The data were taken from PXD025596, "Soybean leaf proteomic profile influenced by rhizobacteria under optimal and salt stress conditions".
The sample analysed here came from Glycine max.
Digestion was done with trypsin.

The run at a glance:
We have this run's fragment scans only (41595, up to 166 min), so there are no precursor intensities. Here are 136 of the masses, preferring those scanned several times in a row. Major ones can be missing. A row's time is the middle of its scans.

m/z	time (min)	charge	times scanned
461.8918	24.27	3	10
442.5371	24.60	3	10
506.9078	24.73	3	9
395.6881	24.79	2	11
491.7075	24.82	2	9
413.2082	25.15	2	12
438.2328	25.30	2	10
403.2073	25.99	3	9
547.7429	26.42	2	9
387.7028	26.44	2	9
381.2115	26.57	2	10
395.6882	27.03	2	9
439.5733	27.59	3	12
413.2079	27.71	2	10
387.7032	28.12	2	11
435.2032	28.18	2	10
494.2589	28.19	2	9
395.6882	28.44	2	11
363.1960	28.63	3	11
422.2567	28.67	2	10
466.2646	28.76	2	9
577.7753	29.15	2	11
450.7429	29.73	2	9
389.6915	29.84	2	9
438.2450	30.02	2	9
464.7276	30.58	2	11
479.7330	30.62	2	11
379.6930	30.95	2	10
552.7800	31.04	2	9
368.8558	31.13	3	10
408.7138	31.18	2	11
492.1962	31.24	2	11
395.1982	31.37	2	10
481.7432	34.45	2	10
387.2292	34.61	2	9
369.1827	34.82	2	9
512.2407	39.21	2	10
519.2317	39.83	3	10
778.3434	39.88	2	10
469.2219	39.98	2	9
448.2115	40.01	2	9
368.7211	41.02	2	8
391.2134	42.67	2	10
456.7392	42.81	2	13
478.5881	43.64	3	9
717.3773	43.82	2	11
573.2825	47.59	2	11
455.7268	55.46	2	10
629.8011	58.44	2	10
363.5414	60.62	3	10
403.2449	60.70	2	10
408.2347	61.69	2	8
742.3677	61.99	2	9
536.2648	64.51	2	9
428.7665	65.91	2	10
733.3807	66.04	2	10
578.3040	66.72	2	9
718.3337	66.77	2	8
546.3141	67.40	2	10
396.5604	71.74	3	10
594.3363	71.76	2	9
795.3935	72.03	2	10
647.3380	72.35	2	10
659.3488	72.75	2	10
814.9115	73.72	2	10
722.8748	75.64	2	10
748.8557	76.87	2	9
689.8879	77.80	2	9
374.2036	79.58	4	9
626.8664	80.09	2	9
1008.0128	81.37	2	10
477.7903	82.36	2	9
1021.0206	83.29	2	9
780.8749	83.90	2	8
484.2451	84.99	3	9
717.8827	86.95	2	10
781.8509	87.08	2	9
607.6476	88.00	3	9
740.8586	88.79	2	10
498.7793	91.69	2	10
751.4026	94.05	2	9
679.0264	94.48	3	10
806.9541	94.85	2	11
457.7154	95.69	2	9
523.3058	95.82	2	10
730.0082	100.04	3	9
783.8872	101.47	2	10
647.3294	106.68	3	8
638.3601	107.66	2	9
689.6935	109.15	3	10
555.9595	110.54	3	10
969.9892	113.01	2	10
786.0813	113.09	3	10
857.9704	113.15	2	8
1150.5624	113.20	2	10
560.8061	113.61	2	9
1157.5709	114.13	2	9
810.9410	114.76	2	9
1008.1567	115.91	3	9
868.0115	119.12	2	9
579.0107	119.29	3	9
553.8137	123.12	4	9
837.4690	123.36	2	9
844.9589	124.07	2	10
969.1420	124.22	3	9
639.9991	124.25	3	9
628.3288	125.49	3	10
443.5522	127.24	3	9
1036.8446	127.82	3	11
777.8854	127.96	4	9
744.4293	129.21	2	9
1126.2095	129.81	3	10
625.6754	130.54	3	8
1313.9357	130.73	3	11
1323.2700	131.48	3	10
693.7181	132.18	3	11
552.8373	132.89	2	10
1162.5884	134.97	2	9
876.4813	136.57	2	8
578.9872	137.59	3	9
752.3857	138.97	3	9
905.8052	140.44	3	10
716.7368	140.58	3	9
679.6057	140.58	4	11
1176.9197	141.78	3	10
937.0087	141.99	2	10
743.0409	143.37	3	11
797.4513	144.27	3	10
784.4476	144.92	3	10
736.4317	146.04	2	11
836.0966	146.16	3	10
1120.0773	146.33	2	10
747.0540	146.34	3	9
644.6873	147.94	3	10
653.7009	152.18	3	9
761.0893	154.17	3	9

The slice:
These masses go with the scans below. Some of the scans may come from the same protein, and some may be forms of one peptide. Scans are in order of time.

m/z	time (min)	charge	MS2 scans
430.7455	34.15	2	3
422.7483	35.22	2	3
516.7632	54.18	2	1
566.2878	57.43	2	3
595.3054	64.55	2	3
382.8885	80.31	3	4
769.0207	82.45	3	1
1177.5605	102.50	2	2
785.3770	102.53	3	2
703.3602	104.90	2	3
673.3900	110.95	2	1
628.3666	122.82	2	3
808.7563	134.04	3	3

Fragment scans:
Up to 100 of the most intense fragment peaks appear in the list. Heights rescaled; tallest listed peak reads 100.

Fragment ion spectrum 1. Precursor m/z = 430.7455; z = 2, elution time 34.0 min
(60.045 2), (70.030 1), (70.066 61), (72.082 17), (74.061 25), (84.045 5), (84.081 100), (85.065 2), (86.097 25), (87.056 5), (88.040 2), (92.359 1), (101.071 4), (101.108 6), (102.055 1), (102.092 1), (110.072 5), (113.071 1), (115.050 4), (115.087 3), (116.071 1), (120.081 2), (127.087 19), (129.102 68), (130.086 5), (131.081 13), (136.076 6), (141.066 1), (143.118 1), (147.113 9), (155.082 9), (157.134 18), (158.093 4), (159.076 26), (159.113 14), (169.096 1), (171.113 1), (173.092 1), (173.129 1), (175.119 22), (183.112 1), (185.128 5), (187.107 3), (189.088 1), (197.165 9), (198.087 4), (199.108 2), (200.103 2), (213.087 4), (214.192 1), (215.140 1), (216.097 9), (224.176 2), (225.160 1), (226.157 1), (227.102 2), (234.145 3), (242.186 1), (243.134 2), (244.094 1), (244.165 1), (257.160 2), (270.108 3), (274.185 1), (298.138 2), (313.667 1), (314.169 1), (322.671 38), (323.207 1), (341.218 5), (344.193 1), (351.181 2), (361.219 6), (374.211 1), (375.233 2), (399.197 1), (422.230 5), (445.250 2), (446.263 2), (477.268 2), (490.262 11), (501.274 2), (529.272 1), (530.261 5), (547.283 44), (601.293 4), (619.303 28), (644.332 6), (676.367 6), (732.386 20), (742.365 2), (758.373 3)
Peptide: KLEESVR
Estimated probability: 0.99
Source protein: Translation elongation factor EF1B beta/delta subunit guanine nucleotide exchange domain-containing protein (LOC100499878, I1JXJ3)
Annotated peaks: 60.045 -> S immonium, 72.082 -> V immonium, 84.045 -> E-18 immonium, 84.081 -> K-17 immonium, 86.097 -> L/I immonium, 101.108 -> a1, 102.055 -> E immonium, 158.093 -> y1-17, 175.119 -> y1, 214.192 -> a2, 224.176 -> b2-18, 225.160 -> b2-17, 242.186 -> b2, 257.160 -> y2-17, 274.185 -> y2, 344.193 -> y3-17, 361.219 -> y3, 422.230 -> precursor-17^2, 490.262 -> y4, 601.293 -> y5-18, 619.303 -> y5, 732.386 -> y6

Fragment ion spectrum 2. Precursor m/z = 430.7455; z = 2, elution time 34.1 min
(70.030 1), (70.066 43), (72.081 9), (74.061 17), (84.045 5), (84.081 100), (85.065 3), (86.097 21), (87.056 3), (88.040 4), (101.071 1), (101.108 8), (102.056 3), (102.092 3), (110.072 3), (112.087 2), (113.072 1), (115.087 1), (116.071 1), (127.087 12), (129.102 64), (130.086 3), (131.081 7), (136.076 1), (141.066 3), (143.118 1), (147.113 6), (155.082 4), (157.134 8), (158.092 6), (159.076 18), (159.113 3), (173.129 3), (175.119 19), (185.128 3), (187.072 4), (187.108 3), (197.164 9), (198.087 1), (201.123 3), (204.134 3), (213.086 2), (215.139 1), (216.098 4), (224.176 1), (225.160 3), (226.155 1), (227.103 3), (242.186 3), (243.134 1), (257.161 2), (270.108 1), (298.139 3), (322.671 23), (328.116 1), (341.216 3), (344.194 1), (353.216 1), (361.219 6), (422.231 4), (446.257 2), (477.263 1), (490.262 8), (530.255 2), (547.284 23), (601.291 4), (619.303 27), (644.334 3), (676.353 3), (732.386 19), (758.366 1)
Same precursor as scan 1 and at about the same time. Recurring here: scan 1's b2, y1, y3, y4, y5 and y6.
Peptide: KLEESVR
Estimated probability: 0.99
Source protein: Translation elongation factor EF1B beta/delta subunit guanine nucleotide exchange domain-containing protein (LOC100499878, I1JXJ3)
Annotated peaks: 72.081 -> V immonium, 84.045 -> E-18 immonium, 84.081 -> K-17 immonium, 86.097 -> L/I immonium, 101.108 -> a1, 102.056 -> E immonium, 112.087 -> R-17 immonium, 158.092 -> y1-17, 175.119 -> y1, 224.176 -> b2-18, 225.160 -> b2-17, 242.186 -> b2, 257.161 -> y2-17, 344.194 -> y3-17, 353.216 -> b3-18, 361.219 -> y3, 422.231 -> precursor-17^2, 490.262 -> y4, 601.291 -> y5-18, 619.303 -> y5, 732.386 -> y6

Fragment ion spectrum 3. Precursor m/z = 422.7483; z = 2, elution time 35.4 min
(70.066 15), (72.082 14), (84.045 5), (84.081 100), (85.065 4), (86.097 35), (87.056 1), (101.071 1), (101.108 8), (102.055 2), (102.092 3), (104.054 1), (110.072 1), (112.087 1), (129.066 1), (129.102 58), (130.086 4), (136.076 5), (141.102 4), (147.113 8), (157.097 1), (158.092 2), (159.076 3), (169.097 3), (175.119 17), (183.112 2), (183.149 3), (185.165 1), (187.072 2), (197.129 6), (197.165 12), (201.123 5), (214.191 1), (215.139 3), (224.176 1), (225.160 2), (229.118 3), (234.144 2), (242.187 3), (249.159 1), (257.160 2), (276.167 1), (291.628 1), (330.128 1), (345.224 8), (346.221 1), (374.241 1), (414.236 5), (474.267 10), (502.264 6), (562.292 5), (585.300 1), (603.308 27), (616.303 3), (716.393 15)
Peptide: KLEEAVR
Estimated probability: 0.99
Source protein: a variant or close relative of Translation elongation factor EF1B beta/delta subunit guanine nucleotide exchange domain-containing protein (LOC100499878, I1JXJ3)
Annotated peaks: 72.082 -> V immonium, 84.045 -> E-18 immonium, 84.081 -> K-17 immonium, 86.097 -> L/I immonium, 101.108 -> a1, 102.055 -> E immonium, 112.087 -> R-17 immonium, 158.092 -> y1-17, 175.119 -> y1, 214.191 -> a2, 224.176 -> b2-18, 225.160 -> b2-17, 242.187 -> b2, 257.160 -> y2-17, 330.128 -> int EEA, 345.224 -> y3, 414.236 -> precursor-17^2, 474.267 -> y4, 585.300 -> y5-18, 603.308 -> y5, 716.393 -> y6

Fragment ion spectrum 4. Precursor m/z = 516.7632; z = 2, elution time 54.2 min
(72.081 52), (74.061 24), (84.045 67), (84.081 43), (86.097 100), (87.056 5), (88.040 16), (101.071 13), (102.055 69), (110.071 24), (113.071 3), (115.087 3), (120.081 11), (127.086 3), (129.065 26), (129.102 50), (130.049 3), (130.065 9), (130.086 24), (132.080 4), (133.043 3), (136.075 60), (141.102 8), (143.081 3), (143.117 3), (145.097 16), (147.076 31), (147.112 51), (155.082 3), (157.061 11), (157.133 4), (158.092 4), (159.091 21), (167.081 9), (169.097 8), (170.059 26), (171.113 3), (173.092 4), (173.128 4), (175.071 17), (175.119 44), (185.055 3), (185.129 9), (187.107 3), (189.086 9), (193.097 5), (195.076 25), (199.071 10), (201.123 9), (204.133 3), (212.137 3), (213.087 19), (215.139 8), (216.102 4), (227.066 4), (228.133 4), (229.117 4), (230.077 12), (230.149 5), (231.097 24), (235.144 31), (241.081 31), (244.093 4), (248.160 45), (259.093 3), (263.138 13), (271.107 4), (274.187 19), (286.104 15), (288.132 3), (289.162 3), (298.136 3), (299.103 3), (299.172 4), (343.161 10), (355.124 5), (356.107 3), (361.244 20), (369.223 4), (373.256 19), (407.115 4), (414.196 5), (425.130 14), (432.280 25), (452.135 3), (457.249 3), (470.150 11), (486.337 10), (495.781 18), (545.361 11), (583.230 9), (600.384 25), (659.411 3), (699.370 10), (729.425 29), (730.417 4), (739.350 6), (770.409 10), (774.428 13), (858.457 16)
Peptide: EEDNLALTK
Estimated probability: 0.99
Source protein: SLH domain-containing protein (LOC100780360, A0A0R0FS66)
Annotated peaks: 74.061 -> T immonium, 84.045 -> E-18 immonium, 84.081 -> K-17 immonium, 86.097 -> L/I immonium, 87.056 -> N immonium, 88.040 -> D immonium, 102.055 -> a1, 129.102 -> y1-18, 130.086 -> y1-17, 147.112 -> y1, 230.149 -> y2-18, 231.097 -> a2, 241.081 -> b2-18, 248.160 -> y2, 259.093 -> b2, 299.172 -> int NLA, 343.161 -> int DNL, 356.107 -> b3-18, 361.244 -> y3, 414.196 -> int DNLA, 432.280 -> y4, 470.150 -> b4-18, 545.361 -> y5, 583.230 -> b5-18, 659.411 -> y6, 774.428 -> y7

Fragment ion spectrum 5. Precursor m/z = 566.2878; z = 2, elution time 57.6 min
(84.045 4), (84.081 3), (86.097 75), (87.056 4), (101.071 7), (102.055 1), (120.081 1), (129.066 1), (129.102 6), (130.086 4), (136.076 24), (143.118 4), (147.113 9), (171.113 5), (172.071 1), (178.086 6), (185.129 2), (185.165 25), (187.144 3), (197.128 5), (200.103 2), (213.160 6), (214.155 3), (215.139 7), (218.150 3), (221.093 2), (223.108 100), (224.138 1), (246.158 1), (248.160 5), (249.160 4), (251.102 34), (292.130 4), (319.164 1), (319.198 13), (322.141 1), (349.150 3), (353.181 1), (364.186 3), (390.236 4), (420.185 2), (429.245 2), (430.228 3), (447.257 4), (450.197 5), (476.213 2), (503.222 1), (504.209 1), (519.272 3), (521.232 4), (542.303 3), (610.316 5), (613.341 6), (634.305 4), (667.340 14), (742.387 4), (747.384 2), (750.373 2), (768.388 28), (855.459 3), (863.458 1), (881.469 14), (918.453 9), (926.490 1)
Peptide: SYITGYQATK
Estimated probability: 0.99
Source protein: Translation elongation factor EF1B beta/delta subunit guanine nucleotide exchange domain-containing protein (LOC100499878, I1JXJ3)
Annotated peaks: 84.045 -> Q-17 immonium, 84.081 -> K-17 immonium, 86.097 -> L/I immonium, 101.071 -> Q immonium, 129.102 -> y1-18, 130.086 -> y1-17, 136.076 -> Y immonium, 147.113 -> y1, 187.144 -> int IT-28, 197.128 -> int IT-18, 200.103 -> int QA, 215.139 -> int IT, 221.093 -> int GY, 223.108 -> a2, 248.160 -> y2, 251.102 -> b2, 292.130 -> int YQ, 319.198 -> y3, 322.141 -> int TGY, 349.150 -> int GYQ, 364.186 -> b3, 420.185 -> int GYQA, 429.245 -> y4-18, 430.228 -> y4-17, 447.257 -> y4, 450.197 -> int TGYQ, 610.316 -> y5, 667.340 -> y6, 750.373 -> y7-18, 768.388 -> y7, 863.458 -> y8-18, 881.469 -> y8

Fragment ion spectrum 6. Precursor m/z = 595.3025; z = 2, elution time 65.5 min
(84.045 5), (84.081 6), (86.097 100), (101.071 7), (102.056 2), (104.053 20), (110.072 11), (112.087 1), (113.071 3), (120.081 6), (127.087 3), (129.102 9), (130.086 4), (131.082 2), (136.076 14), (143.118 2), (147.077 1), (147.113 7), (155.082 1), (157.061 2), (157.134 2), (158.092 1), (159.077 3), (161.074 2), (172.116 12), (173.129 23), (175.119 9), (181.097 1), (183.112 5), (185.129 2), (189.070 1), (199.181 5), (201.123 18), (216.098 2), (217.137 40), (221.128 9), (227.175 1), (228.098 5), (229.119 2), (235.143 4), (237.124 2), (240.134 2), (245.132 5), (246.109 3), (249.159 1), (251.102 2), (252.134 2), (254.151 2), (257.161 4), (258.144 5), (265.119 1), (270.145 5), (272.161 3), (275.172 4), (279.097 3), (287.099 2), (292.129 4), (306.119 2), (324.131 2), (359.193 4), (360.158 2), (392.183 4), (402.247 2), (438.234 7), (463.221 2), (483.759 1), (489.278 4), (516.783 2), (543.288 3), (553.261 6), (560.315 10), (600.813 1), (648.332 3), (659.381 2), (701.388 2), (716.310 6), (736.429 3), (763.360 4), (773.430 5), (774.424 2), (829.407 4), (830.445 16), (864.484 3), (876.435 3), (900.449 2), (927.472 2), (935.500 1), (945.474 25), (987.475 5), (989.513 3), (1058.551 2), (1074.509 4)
Peptide: MLDGGGVASGGLR
Estimated probability: 0.99
Source protein: 3-deoxy-8-phosphooctulonate synthase (LOC100809120, I1N447)
Annotated peaks: 86.097 -> L/I immonium, 104.053 -> M immonium, 112.087 -> R-17 immonium, 131.082 -> int AS-28, 158.092 -> y1-17, 159.077 -> int AS, 175.119 -> y1, 216.098 -> int ASG, 217.137 -> a2, 229.119 -> int LD, 240.134 -> int VAS-18, 245.132 -> b2, 258.144 -> int VAS, 287.099 -> int DGGG, 360.158 -> b3, 402.247 -> y4, 489.278 -> y5, 543.288 -> y6-17, 560.315 -> y6, 659.381 -> y7, 773.430 -> y9, 830.445 -> y10, 927.472 -> y11-18, 945.474 -> y11, 1058.551 -> y12
Likely co-fragmented peptide: ISSALYDYQK, 2+, precursor 594.30. Ions: 147.113 -> y1, 201.123 -> b2, 275.172 -> y2, 359.193 -> b4, 438.234 -> y3, 553.261 -> y4, 829.407 -> y6, 900.449 -> y7, 987.475 -> y8, 1074.509 -> y9

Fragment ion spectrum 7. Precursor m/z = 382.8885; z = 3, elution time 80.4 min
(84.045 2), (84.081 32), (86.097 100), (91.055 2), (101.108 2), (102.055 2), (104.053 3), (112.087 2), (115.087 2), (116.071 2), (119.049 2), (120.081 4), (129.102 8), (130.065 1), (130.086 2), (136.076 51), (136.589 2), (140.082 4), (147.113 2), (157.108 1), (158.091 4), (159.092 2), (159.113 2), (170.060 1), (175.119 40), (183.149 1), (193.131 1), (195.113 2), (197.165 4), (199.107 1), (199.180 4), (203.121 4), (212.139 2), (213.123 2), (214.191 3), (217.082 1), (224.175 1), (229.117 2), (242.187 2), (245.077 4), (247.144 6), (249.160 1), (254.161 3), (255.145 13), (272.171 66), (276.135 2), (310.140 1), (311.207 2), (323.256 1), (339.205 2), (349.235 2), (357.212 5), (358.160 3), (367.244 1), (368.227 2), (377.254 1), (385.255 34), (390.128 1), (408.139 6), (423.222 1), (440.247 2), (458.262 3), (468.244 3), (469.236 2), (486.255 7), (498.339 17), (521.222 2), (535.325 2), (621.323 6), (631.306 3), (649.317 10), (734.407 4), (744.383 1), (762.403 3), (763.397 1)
Peptide: KLDEYLLPR
Estimated probability: 0.99
Source protein: Translation elongation factor EF1B beta/delta subunit guanine nucleotide exchange domain-containing protein (LOC100499878, I1JXJ3)
Annotated peaks: 84.045 -> E-18 immonium, 84.081 -> K-17 immonium, 86.097 -> L/I immonium, 101.108 -> a1, 102.055 -> E immonium, 112.087 -> R-17 immonium, 136.076 -> Y immonium, 136.589 -> y2^2, 157.108 -> y1-18, 158.091 -> y1-17, 175.119 -> y1, 193.131 -> y3^2, 214.191 -> a2, 217.082 -> int DE-28, 224.175 -> b2-18, 229.117 -> int LD, 242.187 -> b2, 245.077 -> int DE, 254.161 -> y2-18, 255.145 -> y2-17, 272.171 -> y2, 339.205 -> b3-18, 357.212 -> b3, 358.160 -> int LDE, 367.244 -> y3-18, 368.227 -> y3-17, 385.255 -> y3, 390.128 -> int DEY-18, 408.139 -> int DEY, 458.262 -> a4, 468.244 -> b4-18, 486.255 -> b4, 498.339 -> y4, 521.222 -> int LDEY, 621.323 -> a5, 631.306 -> b5-18, 649.317 -> b5, 734.407 -> a6, 762.403 -> b6

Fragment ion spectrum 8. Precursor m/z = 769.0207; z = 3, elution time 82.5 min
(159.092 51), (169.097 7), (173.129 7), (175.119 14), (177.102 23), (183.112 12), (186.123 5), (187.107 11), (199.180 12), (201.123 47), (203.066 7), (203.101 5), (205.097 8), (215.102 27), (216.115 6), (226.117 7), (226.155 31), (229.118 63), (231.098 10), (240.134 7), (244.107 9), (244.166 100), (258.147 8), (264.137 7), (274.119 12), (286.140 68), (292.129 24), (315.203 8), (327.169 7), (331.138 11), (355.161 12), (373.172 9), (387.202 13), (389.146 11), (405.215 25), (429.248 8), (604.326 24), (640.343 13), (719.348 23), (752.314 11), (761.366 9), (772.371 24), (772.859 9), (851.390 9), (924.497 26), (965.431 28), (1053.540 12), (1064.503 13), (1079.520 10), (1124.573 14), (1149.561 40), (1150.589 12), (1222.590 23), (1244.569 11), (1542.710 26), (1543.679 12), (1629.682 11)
Peptide: LDGFSGWSDTDAEQRPNNAPK
Estimated probability: 0.98
Source protein: SLH domain-containing protein (LOC100780360, A0A0R0FS66)
Annotated peaks: 159.092 -> W immonium, 169.097 -> int AP, 177.102 -> int GF-28, 201.123 -> a2, 203.066 -> int SD, 205.097 -> int GF, 216.115 -> int GW-28, 226.155 -> y2-18, 229.118 -> b2, 244.107 -> int GW, 244.166 -> y2, 258.147 -> a3, 274.119 -> int WS, 286.140 -> b3, 292.129 -> int GFS, 315.203 -> y3, 331.138 -> int SGW, 389.146 -> int WSD, 429.248 -> y4, 640.343 -> y6, 719.348 -> y13-18^2, 924.497 -> y8, 1053.540 -> y9, 1124.573 -> y10, 1222.590 -> y11-17, 1542.710 -> y14

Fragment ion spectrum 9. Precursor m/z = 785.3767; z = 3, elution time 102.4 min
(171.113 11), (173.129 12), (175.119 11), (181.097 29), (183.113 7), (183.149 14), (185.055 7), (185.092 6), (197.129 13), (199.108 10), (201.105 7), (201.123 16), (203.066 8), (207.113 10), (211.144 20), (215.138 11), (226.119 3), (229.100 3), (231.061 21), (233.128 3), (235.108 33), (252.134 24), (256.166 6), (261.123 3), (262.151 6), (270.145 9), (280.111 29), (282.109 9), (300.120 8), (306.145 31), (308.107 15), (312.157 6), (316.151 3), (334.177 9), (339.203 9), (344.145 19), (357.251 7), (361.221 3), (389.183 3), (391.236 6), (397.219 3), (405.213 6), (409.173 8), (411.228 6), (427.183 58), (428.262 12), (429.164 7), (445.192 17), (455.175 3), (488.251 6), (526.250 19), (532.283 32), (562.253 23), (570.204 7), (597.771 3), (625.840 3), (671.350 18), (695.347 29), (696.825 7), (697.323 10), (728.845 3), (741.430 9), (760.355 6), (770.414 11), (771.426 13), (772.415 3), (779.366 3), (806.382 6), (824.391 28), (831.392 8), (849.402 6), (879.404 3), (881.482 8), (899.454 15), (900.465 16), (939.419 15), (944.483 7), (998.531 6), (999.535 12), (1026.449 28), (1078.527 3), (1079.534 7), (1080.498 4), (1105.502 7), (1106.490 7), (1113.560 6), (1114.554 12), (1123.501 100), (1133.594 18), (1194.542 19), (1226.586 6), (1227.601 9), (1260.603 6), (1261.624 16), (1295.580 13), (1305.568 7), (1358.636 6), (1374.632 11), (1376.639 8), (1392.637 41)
Peptide: DDLTVYAALPTAPSDEYGNVSR
Estimated probability: 0.99
Source protein: Translation elongation factor EF1B beta/delta subunit guanine nucleotide exchange domain-containing protein (LOC100499878, I1JXJ3)
Annotated peaks: 171.113 -> int PT-28, 173.129 -> int TV-28, 175.119 -> y1, 181.097 -> int PT-18, 183.113 -> int TV-18, 183.149 -> int LP-28, 185.092 -> int PS, 197.129 -> int LT-18, 199.108 -> int PT, 201.123 -> int TV, 203.066 -> a2, 207.113 -> int YA-28, 211.144 -> int LP, 215.138 -> int LT, 231.061 -> b2, 235.108 -> int YA, 252.134 -> int PTA-18, 256.166 -> int AAL, 262.151 -> y2, 270.145 -> int PTA, 282.109 -> int PSD-18, 300.120 -> int PSD, 306.145 -> int YAA, 316.151 -> a3, 334.177 -> int VYA, 344.145 -> b3, 361.221 -> y3, 405.213 -> int VYAA, 427.183 -> b4-18, 429.164 -> int PSDE, 445.192 -> b4, 526.250 -> b5-18, 532.283 -> y5, 562.253 -> y10^2, 597.771 -> y11^2, 695.347 -> y6, 696.825 -> y13^2, 697.323 -> y13^2+i, 760.355 -> b7-18, 779.366 -> precursor-18^3, 806.382 -> y7-18, 824.391 -> y7, 831.392 -> b8-18, 849.402 -> b8, 939.419 -> y8, 944.483 -> b9-18, 1026.449 -> y9, 1105.502 -> y10-18, 1123.501 -> y10, 1194.542 -> y11, 1295.580 -> y12, 1374.632 -> y13-18, 1392.637 -> y13

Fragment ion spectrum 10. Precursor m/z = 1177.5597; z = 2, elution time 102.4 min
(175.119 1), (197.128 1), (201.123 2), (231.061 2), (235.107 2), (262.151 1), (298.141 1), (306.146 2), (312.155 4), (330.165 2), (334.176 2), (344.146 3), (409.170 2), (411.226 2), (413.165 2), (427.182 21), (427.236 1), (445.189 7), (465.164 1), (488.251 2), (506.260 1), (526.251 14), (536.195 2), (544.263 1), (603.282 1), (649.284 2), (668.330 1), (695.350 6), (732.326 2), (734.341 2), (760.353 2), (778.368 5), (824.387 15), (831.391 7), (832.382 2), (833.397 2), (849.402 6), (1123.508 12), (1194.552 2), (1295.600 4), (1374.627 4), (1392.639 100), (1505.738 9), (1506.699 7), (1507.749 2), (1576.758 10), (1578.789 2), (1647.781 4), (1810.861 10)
The same neutral mass as scan 9, at another charge and at about the same time. The peaks in common include that scan's y1, y2, y6, y7, y10, y11, y12 and y13.
Peptide: DDLTVYAALPTAPSDEYGNVSR
Estimated probability: 0.99
Source protein: Translation elongation factor EF1B beta/delta subunit guanine nucleotide exchange domain-containing protein (LOC100499878, I1JXJ3)
Annotated peaks: 175.119 -> y1, 201.123 -> int TV, 231.061 -> b2, 235.107 -> int YA, 262.151 -> y2, 306.146 -> int YAA, 312.155 -> int DLT-18, 330.165 -> int DLT, 334.176 -> int VYA, 344.146 -> b3, 427.182 -> b4-18, 445.189 -> b4, 465.164 -> int DEYG, 526.251 -> b5-18, 544.263 -> b5, 695.350 -> y6, 760.353 -> b7-18, 778.368 -> b7, 824.387 -> y7, 831.391 -> b8-18, 849.402 -> b8, 1123.508 -> y10, 1194.552 -> y11, 1295.600 -> y12, 1374.627 -> y13-18, 1392.639 -> y13, 1505.738 -> y14, 1576.758 -> y15, 1647.781 -> y16, 1810.861 -> y17

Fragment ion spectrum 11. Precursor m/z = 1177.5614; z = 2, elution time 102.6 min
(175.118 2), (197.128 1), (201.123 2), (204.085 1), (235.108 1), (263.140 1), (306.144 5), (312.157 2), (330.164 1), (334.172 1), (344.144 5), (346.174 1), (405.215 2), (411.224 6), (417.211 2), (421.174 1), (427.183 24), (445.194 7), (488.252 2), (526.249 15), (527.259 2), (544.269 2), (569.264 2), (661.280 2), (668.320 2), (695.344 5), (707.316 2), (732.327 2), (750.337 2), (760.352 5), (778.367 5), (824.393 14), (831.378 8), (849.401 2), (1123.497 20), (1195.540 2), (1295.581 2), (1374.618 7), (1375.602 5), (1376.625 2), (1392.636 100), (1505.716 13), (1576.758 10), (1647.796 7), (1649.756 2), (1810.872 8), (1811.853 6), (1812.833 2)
Same neutral mass as scan 9, in a different charge state and at about the same time. Shared peaks include scan 9's b4, b8, y1, y6, y7, y10, y12 and y13.
Peptide: DDLTVYAALPTAPSDEYGNVSR
Estimated probability: 0.99
Source protein: Translation elongation factor EF1B beta/delta subunit guanine nucleotide exchange domain-containing protein (LOC100499878, I1JXJ3)
Annotated peaks: 175.118 -> y1, 201.123 -> int TV, 235.108 -> int YA, 263.140 -> int VY, 306.144 -> int YAA, 312.157 -> int DLT-18, 330.164 -> int DLT, 344.144 -> b3, 405.215 -> int VYAA, 427.183 -> b4-18, 445.194 -> b4, 526.249 -> b5-18, 544.269 -> b5, 695.344 -> y6, 707.316 -> b6, 760.352 -> b7-18, 778.367 -> b7, 824.393 -> y7, 831.378 -> b8-18, 849.401 -> b8, 1123.497 -> y10, 1295.581 -> y12, 1374.618 -> y13-18, 1375.602 -> y13-17, 1392.636 -> y13, 1505.716 -> y14, 1576.758 -> y15, 1647.796 -> y16, 1810.872 -> y17

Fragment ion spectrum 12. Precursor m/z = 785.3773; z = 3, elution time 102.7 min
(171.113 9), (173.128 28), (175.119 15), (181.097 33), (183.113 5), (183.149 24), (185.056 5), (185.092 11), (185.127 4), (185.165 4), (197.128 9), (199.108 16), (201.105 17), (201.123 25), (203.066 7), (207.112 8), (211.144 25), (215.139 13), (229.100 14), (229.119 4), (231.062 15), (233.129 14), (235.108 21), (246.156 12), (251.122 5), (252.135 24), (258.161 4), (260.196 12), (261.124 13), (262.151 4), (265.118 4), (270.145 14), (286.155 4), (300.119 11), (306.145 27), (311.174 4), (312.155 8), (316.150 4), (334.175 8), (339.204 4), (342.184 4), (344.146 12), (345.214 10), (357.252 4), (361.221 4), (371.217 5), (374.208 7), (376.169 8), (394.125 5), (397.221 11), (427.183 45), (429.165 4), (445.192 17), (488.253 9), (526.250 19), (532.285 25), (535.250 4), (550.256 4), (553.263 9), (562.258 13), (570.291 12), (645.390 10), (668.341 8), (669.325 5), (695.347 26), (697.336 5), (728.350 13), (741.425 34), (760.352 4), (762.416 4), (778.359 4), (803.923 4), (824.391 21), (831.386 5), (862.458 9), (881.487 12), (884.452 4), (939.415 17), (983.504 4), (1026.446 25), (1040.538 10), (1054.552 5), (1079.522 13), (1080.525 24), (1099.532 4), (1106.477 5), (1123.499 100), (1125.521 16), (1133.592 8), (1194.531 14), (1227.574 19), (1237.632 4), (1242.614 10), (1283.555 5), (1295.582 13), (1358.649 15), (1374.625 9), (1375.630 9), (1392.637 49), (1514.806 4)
Same precursor as scan 9 and at about the same time. The peaks in common include that scan's y7, y8, y9, y10, y10^2, y11, y12 and y13.
Peptide: DDLTVYAALPTAPSDEYGNVSR
Estimated probability: 0.99
Source protein: Translation elongation factor EF1B beta/delta subunit guanine nucleotide exchange domain-containing protein (LOC100499878, I1JXJ3)
Annotated peaks: 175.119 -> y1, 203.066 -> a2, 231.062 -> b2, 252.135 -> int PTA-18, 262.151 -> y2, 270.145 -> int PTA, 300.119 -> int PSD, 306.145 -> int YAA, 316.150 -> a3, 334.175 -> int VYA, 344.146 -> b3, 361.221 -> y3, 427.183 -> b4-18, 445.192 -> b4, 526.250 -> b5-18, 532.285 -> y5, 562.258 -> y10^2, 695.347 -> y6, 760.352 -> b7-18, 778.359 -> b7, 824.391 -> y7, 831.386 -> b8-18, 939.415 -> y8, 1026.446 -> y9, 1106.477 -> y10-17, 1123.499 -> y10, 1194.531 -> y11, 1295.582 -> y12, 1374.625 -> y13-18, 1375.630 -> y13-18+i, 1392.637 -> y13

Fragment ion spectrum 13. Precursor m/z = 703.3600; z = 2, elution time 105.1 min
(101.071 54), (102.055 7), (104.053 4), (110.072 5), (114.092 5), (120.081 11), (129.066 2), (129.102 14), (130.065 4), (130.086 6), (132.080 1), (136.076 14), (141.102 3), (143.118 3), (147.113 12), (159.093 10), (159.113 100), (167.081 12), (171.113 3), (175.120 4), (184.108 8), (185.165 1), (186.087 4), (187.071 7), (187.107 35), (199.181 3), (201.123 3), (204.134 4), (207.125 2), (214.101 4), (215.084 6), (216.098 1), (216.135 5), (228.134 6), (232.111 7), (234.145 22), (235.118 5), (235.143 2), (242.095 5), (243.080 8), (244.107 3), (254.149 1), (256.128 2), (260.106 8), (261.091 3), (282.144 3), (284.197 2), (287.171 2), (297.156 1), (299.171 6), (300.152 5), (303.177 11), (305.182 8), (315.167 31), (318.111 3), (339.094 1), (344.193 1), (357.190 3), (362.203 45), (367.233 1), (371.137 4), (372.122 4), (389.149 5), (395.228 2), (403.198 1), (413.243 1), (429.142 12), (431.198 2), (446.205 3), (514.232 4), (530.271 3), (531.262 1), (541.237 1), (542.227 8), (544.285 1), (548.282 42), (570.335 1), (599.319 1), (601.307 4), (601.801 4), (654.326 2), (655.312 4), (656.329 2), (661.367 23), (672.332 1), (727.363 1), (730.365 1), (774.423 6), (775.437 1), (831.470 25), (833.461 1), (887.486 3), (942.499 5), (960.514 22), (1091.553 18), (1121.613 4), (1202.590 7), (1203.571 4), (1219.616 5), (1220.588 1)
Peptide: SVQMEGLLWGASK
Estimated probability: 0.99
Source protein: Translation elongation factor EF1B beta/delta subunit guanine nucleotide exchange domain-containing protein (LOC100499878, I1JXJ3)
Annotated peaks: 101.071 -> Q immonium, 102.055 -> E immonium, 104.053 -> M immonium, 129.066 -> int GA, 129.102 -> y1-18, 130.086 -> y1-17, 143.118 -> int GL-28, 147.113 -> y1, 159.093 -> W immonium, 159.113 -> a2, 171.113 -> int GL, 187.071 -> int EG, 187.107 -> b2, 216.098 -> int GAS, 216.135 -> y2-18, 228.134 -> int VQ, 232.111 -> int QM-28, 234.145 -> y2, 243.080 -> int ME-18, 244.107 -> int WG, 260.106 -> int QM, 261.091 -> int ME, 284.197 -> int GLL, 287.171 -> a3, 297.156 -> b3-18, 305.182 -> y3, 315.167 -> b3, 318.111 -> int MEG, 344.193 -> y4-18, 357.190 -> int LWG, 362.203 -> y4, 371.137 -> int QME-18, 389.149 -> int QME, 431.198 -> int MEGL, 446.205 -> b4, 530.271 -> y5-18, 548.282 -> y5, 601.307 -> y11-18^2, 601.801 -> y11-17^2, 661.367 -> y6, 831.470 -> y8, 942.499 -> y9-18, 960.514 -> y9, 1091.553 -> y10, 1202.590 -> y11-17, 1219.616 -> y11

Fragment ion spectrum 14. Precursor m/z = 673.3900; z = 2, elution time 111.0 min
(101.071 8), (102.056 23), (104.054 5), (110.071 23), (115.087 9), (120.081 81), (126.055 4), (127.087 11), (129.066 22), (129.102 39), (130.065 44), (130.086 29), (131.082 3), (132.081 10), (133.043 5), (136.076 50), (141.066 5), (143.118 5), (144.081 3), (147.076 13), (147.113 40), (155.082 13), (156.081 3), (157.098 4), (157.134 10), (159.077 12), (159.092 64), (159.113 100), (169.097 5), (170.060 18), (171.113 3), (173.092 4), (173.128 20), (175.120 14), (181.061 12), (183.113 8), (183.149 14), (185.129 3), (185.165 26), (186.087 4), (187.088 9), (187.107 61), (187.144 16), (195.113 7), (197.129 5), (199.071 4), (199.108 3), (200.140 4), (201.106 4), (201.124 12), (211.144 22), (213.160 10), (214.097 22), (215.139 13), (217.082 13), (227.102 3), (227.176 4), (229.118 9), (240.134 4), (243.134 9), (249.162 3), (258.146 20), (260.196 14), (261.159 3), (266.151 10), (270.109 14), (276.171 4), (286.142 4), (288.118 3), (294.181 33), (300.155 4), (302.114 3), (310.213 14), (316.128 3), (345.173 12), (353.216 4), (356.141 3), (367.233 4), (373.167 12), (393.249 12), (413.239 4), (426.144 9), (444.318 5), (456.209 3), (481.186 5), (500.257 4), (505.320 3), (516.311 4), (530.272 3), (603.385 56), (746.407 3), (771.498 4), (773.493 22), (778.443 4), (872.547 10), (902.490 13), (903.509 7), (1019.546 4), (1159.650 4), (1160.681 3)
Peptide: SVASEVGIPLVFK
Estimated probability: 0.99
Source protein: 3-deoxy-8-phosphooctulonate synthase (LOC100809120, I1N447)
Annotated peaks: 102.056 -> E immonium, 120.081 -> F immonium, 129.102 -> y1-18, 130.086 -> y1-17, 147.113 -> y1, 159.113 -> a2, 169.097 -> b2-18, 187.107 -> b2, 240.134 -> b3-18, 258.146 -> b3, 270.109 -> int ASE-18, 276.171 -> y2-18, 286.142 -> int EVG, 288.118 -> int ASE, 294.181 -> y2, 310.213 -> int PLV, 345.173 -> b4, 367.233 -> int VGIP, 393.249 -> y3, 456.209 -> b5-18, 603.385 -> y5, 773.493 -> y7, 872.547 -> y8, 1159.650 -> y11

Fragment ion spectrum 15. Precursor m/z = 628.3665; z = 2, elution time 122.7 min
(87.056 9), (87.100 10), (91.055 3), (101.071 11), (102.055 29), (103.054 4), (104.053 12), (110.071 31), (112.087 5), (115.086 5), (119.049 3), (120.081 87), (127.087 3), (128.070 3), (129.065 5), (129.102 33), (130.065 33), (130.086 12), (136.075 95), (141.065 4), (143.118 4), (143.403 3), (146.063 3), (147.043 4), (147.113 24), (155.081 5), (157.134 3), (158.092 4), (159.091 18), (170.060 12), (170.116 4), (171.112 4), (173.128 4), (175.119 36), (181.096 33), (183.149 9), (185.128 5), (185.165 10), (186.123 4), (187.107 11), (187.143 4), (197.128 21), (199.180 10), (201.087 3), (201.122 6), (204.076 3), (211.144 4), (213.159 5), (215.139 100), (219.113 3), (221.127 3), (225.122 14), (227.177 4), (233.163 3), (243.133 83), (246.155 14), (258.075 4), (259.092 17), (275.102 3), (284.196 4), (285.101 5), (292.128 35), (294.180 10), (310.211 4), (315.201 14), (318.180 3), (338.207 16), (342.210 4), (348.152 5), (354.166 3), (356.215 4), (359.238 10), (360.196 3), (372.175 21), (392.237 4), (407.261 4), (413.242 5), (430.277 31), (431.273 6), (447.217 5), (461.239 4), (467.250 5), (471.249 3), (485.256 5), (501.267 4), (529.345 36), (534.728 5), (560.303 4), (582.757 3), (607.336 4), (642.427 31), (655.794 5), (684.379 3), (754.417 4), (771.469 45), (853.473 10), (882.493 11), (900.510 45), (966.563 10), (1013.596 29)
Peptide: ELLEELVAIAR
Estimated probability: 0.99
Source protein: 3-deoxy-8-phosphooctulonate synthase (LOC100809120, I1N447)
Annotated peaks: 102.055 -> a1, 112.087 -> R-17 immonium, 143.118 -> int VA-28, 157.134 -> int AI-28, 158.092 -> y1-17, 171.112 -> int VA, 175.119 -> y1, 185.128 -> int AI, 185.165 -> int LV-28, 199.180 -> int LL-28, 213.159 -> int LV, 215.139 -> a2, 225.122 -> b2-18, 227.177 -> int LL, 243.133 -> b2, 246.155 -> y2, 259.092 -> int EE, 284.196 -> int LVA, 338.207 -> b3-18, 342.210 -> y3-17, 354.166 -> int LEE-18, 356.215 -> b3, 359.238 -> y3, 372.175 -> int LEE, 430.277 -> y4, 467.250 -> b4-18, 485.256 -> b4, 529.345 -> y5, 642.427 -> y6, 771.469 -> y7, 882.493 -> y8-18, 900.510 -> y8, 1013.596 -> y9

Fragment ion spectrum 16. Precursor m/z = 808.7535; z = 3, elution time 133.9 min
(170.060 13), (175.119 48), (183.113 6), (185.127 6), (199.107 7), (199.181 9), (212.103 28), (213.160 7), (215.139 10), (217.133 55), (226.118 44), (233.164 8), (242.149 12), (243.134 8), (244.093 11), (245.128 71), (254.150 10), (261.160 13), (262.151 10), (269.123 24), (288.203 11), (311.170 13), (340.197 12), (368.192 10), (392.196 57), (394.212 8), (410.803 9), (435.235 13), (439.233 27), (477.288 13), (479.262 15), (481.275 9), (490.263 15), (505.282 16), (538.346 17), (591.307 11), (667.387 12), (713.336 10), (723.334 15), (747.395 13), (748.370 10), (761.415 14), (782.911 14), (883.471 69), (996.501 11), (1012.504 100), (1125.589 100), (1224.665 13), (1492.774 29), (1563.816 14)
Peptide: GADPFFLLAGPNVIESEEHILR
Estimated probability: 0.99
Source protein: 3-deoxy-8-phosphooctulonate synthase (LOC100809120, I1N447)
Annotated peaks: 175.119 -> y1, 185.127 -> int LA, 212.103 -> int PN, 213.160 -> int VI, 215.139 -> int IE-28, 217.133 -> int PF-28, 226.118 -> int AGP, 233.164 -> int FL-28, 242.149 -> int LAG, 243.134 -> int IE, 244.093 -> b3, 245.128 -> int PF, 261.160 -> int FL, 269.123 -> int GPN, 288.203 -> y2, 311.170 -> int PNV, 368.192 -> int GPNV, 392.196 -> int PFF, 505.282 -> int PFFL, 538.346 -> y4, 667.387 -> y5, 748.370 -> b7, 883.471 -> y7, 1012.504 -> y8, 1125.589 -> y9, 1224.665 -> y10, 1492.774 -> y13, 1563.816 -> y14

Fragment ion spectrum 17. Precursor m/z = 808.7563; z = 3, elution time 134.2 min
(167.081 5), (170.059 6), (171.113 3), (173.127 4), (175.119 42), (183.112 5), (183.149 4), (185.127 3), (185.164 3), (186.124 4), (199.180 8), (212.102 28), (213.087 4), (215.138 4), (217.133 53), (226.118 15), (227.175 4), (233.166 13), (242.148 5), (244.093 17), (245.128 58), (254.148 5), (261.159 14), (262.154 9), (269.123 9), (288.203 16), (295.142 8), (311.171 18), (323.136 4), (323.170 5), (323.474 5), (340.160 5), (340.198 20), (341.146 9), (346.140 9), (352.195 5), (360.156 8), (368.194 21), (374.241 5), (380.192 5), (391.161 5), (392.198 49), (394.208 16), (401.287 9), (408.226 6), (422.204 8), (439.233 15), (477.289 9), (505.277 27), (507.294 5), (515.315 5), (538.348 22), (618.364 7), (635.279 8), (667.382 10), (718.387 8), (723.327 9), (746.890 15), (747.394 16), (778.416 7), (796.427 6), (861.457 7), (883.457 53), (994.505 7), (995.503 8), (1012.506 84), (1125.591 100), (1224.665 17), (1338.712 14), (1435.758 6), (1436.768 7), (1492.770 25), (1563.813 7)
Same precursor as scan 16 and at about the same time. Shared peaks include scan 16's y4, y5, y7, y8, y9, y10, y13 and y14.
Peptide: GADPFFLLAGPNVIESEEHILR
Estimated probability: 0.99
Source protein: 3-deoxy-8-phosphooctulonate synthase (LOC100809120, I1N447)
Annotated peaks: 175.119 -> y1, 185.127 -> int LA, 199.180 -> int LL-28, 212.102 -> int PN, 213.087 -> int DP, 217.133 -> int PF-28, 226.118 -> int AGP, 227.175 -> int LL, 242.148 -> int LAG, 244.093 -> b3, 245.128 -> int PF, 261.159 -> y4-17^2, 269.123 -> int GPN, 288.203 -> y2, 295.142 -> int FF, 311.171 -> int PNV, 323.136 -> b4-18, 340.160 -> int AGPN, 341.146 -> b4, 360.156 -> int DPF, 368.194 -> int GPNV, 374.241 -> int FLL, 380.192 -> int EHI, 392.198 -> int PFF, 401.287 -> y3, 408.226 -> int FFL, 538.348 -> y4, 618.364 -> int PFFLL, 635.279 -> b6, 667.382 -> y5, 718.387 -> y12^2, 746.890 -> y13^2, 747.394 -> y13^2+i, 778.416 -> y6-18, 796.427 -> y6, 861.457 -> b8, 883.457 -> y7, 994.505 -> y8-18, 1012.506 -> y8, 1125.591 -> y9, 1224.665 -> y10, 1338.712 -> y11, 1435.758 -> y12, 1436.768 -> y12+i, 1492.770 -> y13, 1563.813 -> y14

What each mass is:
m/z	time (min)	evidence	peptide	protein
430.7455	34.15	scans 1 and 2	KLEESVR	Translation elongation factor EF1B beta/delta subunit guanine nucleotide exchange domain-containing protein (I1JXJ3)
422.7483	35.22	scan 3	KLEEAVR	a variant or close relative of Translation elongation factor EF1B beta/delta subunit guanine nucleotide exchange domain-containing protein (I1JXJ3)
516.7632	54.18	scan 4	EEDNLALTK	SLH domain-containing protein (A0A0R0FS66)
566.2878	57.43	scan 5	SYITGYQATK	Translation elongation factor EF1B beta/delta subunit guanine nucleotide exchange domain-containing protein (I1JXJ3)
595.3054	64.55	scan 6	MLDGGGVASGGLR	3-deoxy-8-phosphooctulonate synthase (I1N447)
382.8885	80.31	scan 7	KLDEYLLPR	Translation elongation factor EF1B beta/delta subunit guanine nucleotide exchange domain-containing protein (I1JXJ3)
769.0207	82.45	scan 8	LDGFSGWSDTDAEQRPNNAPK	SLH domain-containing protein (A0A0R0FS66)
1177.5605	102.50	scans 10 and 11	DDLTVYAALPTAPSDEYGNVSR	Translation elongation factor EF1B beta/delta subunit guanine nucleotide exchange domain-containing protein (I1JXJ3)
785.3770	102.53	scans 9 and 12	DDLTVYAALPTAPSDEYGNVSR	Translation elongation factor EF1B beta/delta subunit guanine nucleotide exchange domain-containing protein (I1JXJ3)
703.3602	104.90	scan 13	SVQMEGLLWGASK	Translation elongation factor EF1B beta/delta subunit guanine nucleotide exchange domain-containing protein (I1JXJ3)
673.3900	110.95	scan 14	SVASEVGIPLVFK	3-deoxy-8-phosphooctulonate synthase (I1N447)
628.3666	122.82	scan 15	ELLEELVAIAR	3-deoxy-8-phosphooctulonate synthase (I1N447)
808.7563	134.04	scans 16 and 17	GADPFFLLAGPNVIESEEHILR	3-deoxy-8-phosphooctulonate synthase (I1N447)

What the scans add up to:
- Scans 1, 2, 3, 5, 7, 9, 10, 11, 12 and 13: 6 peptides of Translation elongation factor EF1B beta/delta subunit guanine nucleotide exchange domain-containing protein (LOC100499878, I1JXJ3) or of its close relatives.
- Scans 4 and 8: 2 peptides of SLH domain-containing protein (LOC100780360, A0A0R0FS66). These scans cover residues 55-75 and 728-736 of its 975 residues.
- Scans 6, 14, 15, 16 and 17: 4 peptides of 3-deoxy-8-phosphooctulonate synthase (LOC100809120, I1N447). These scans cover residues 14-35, 42-54, 208-220 and 264-274 of its 291 residues.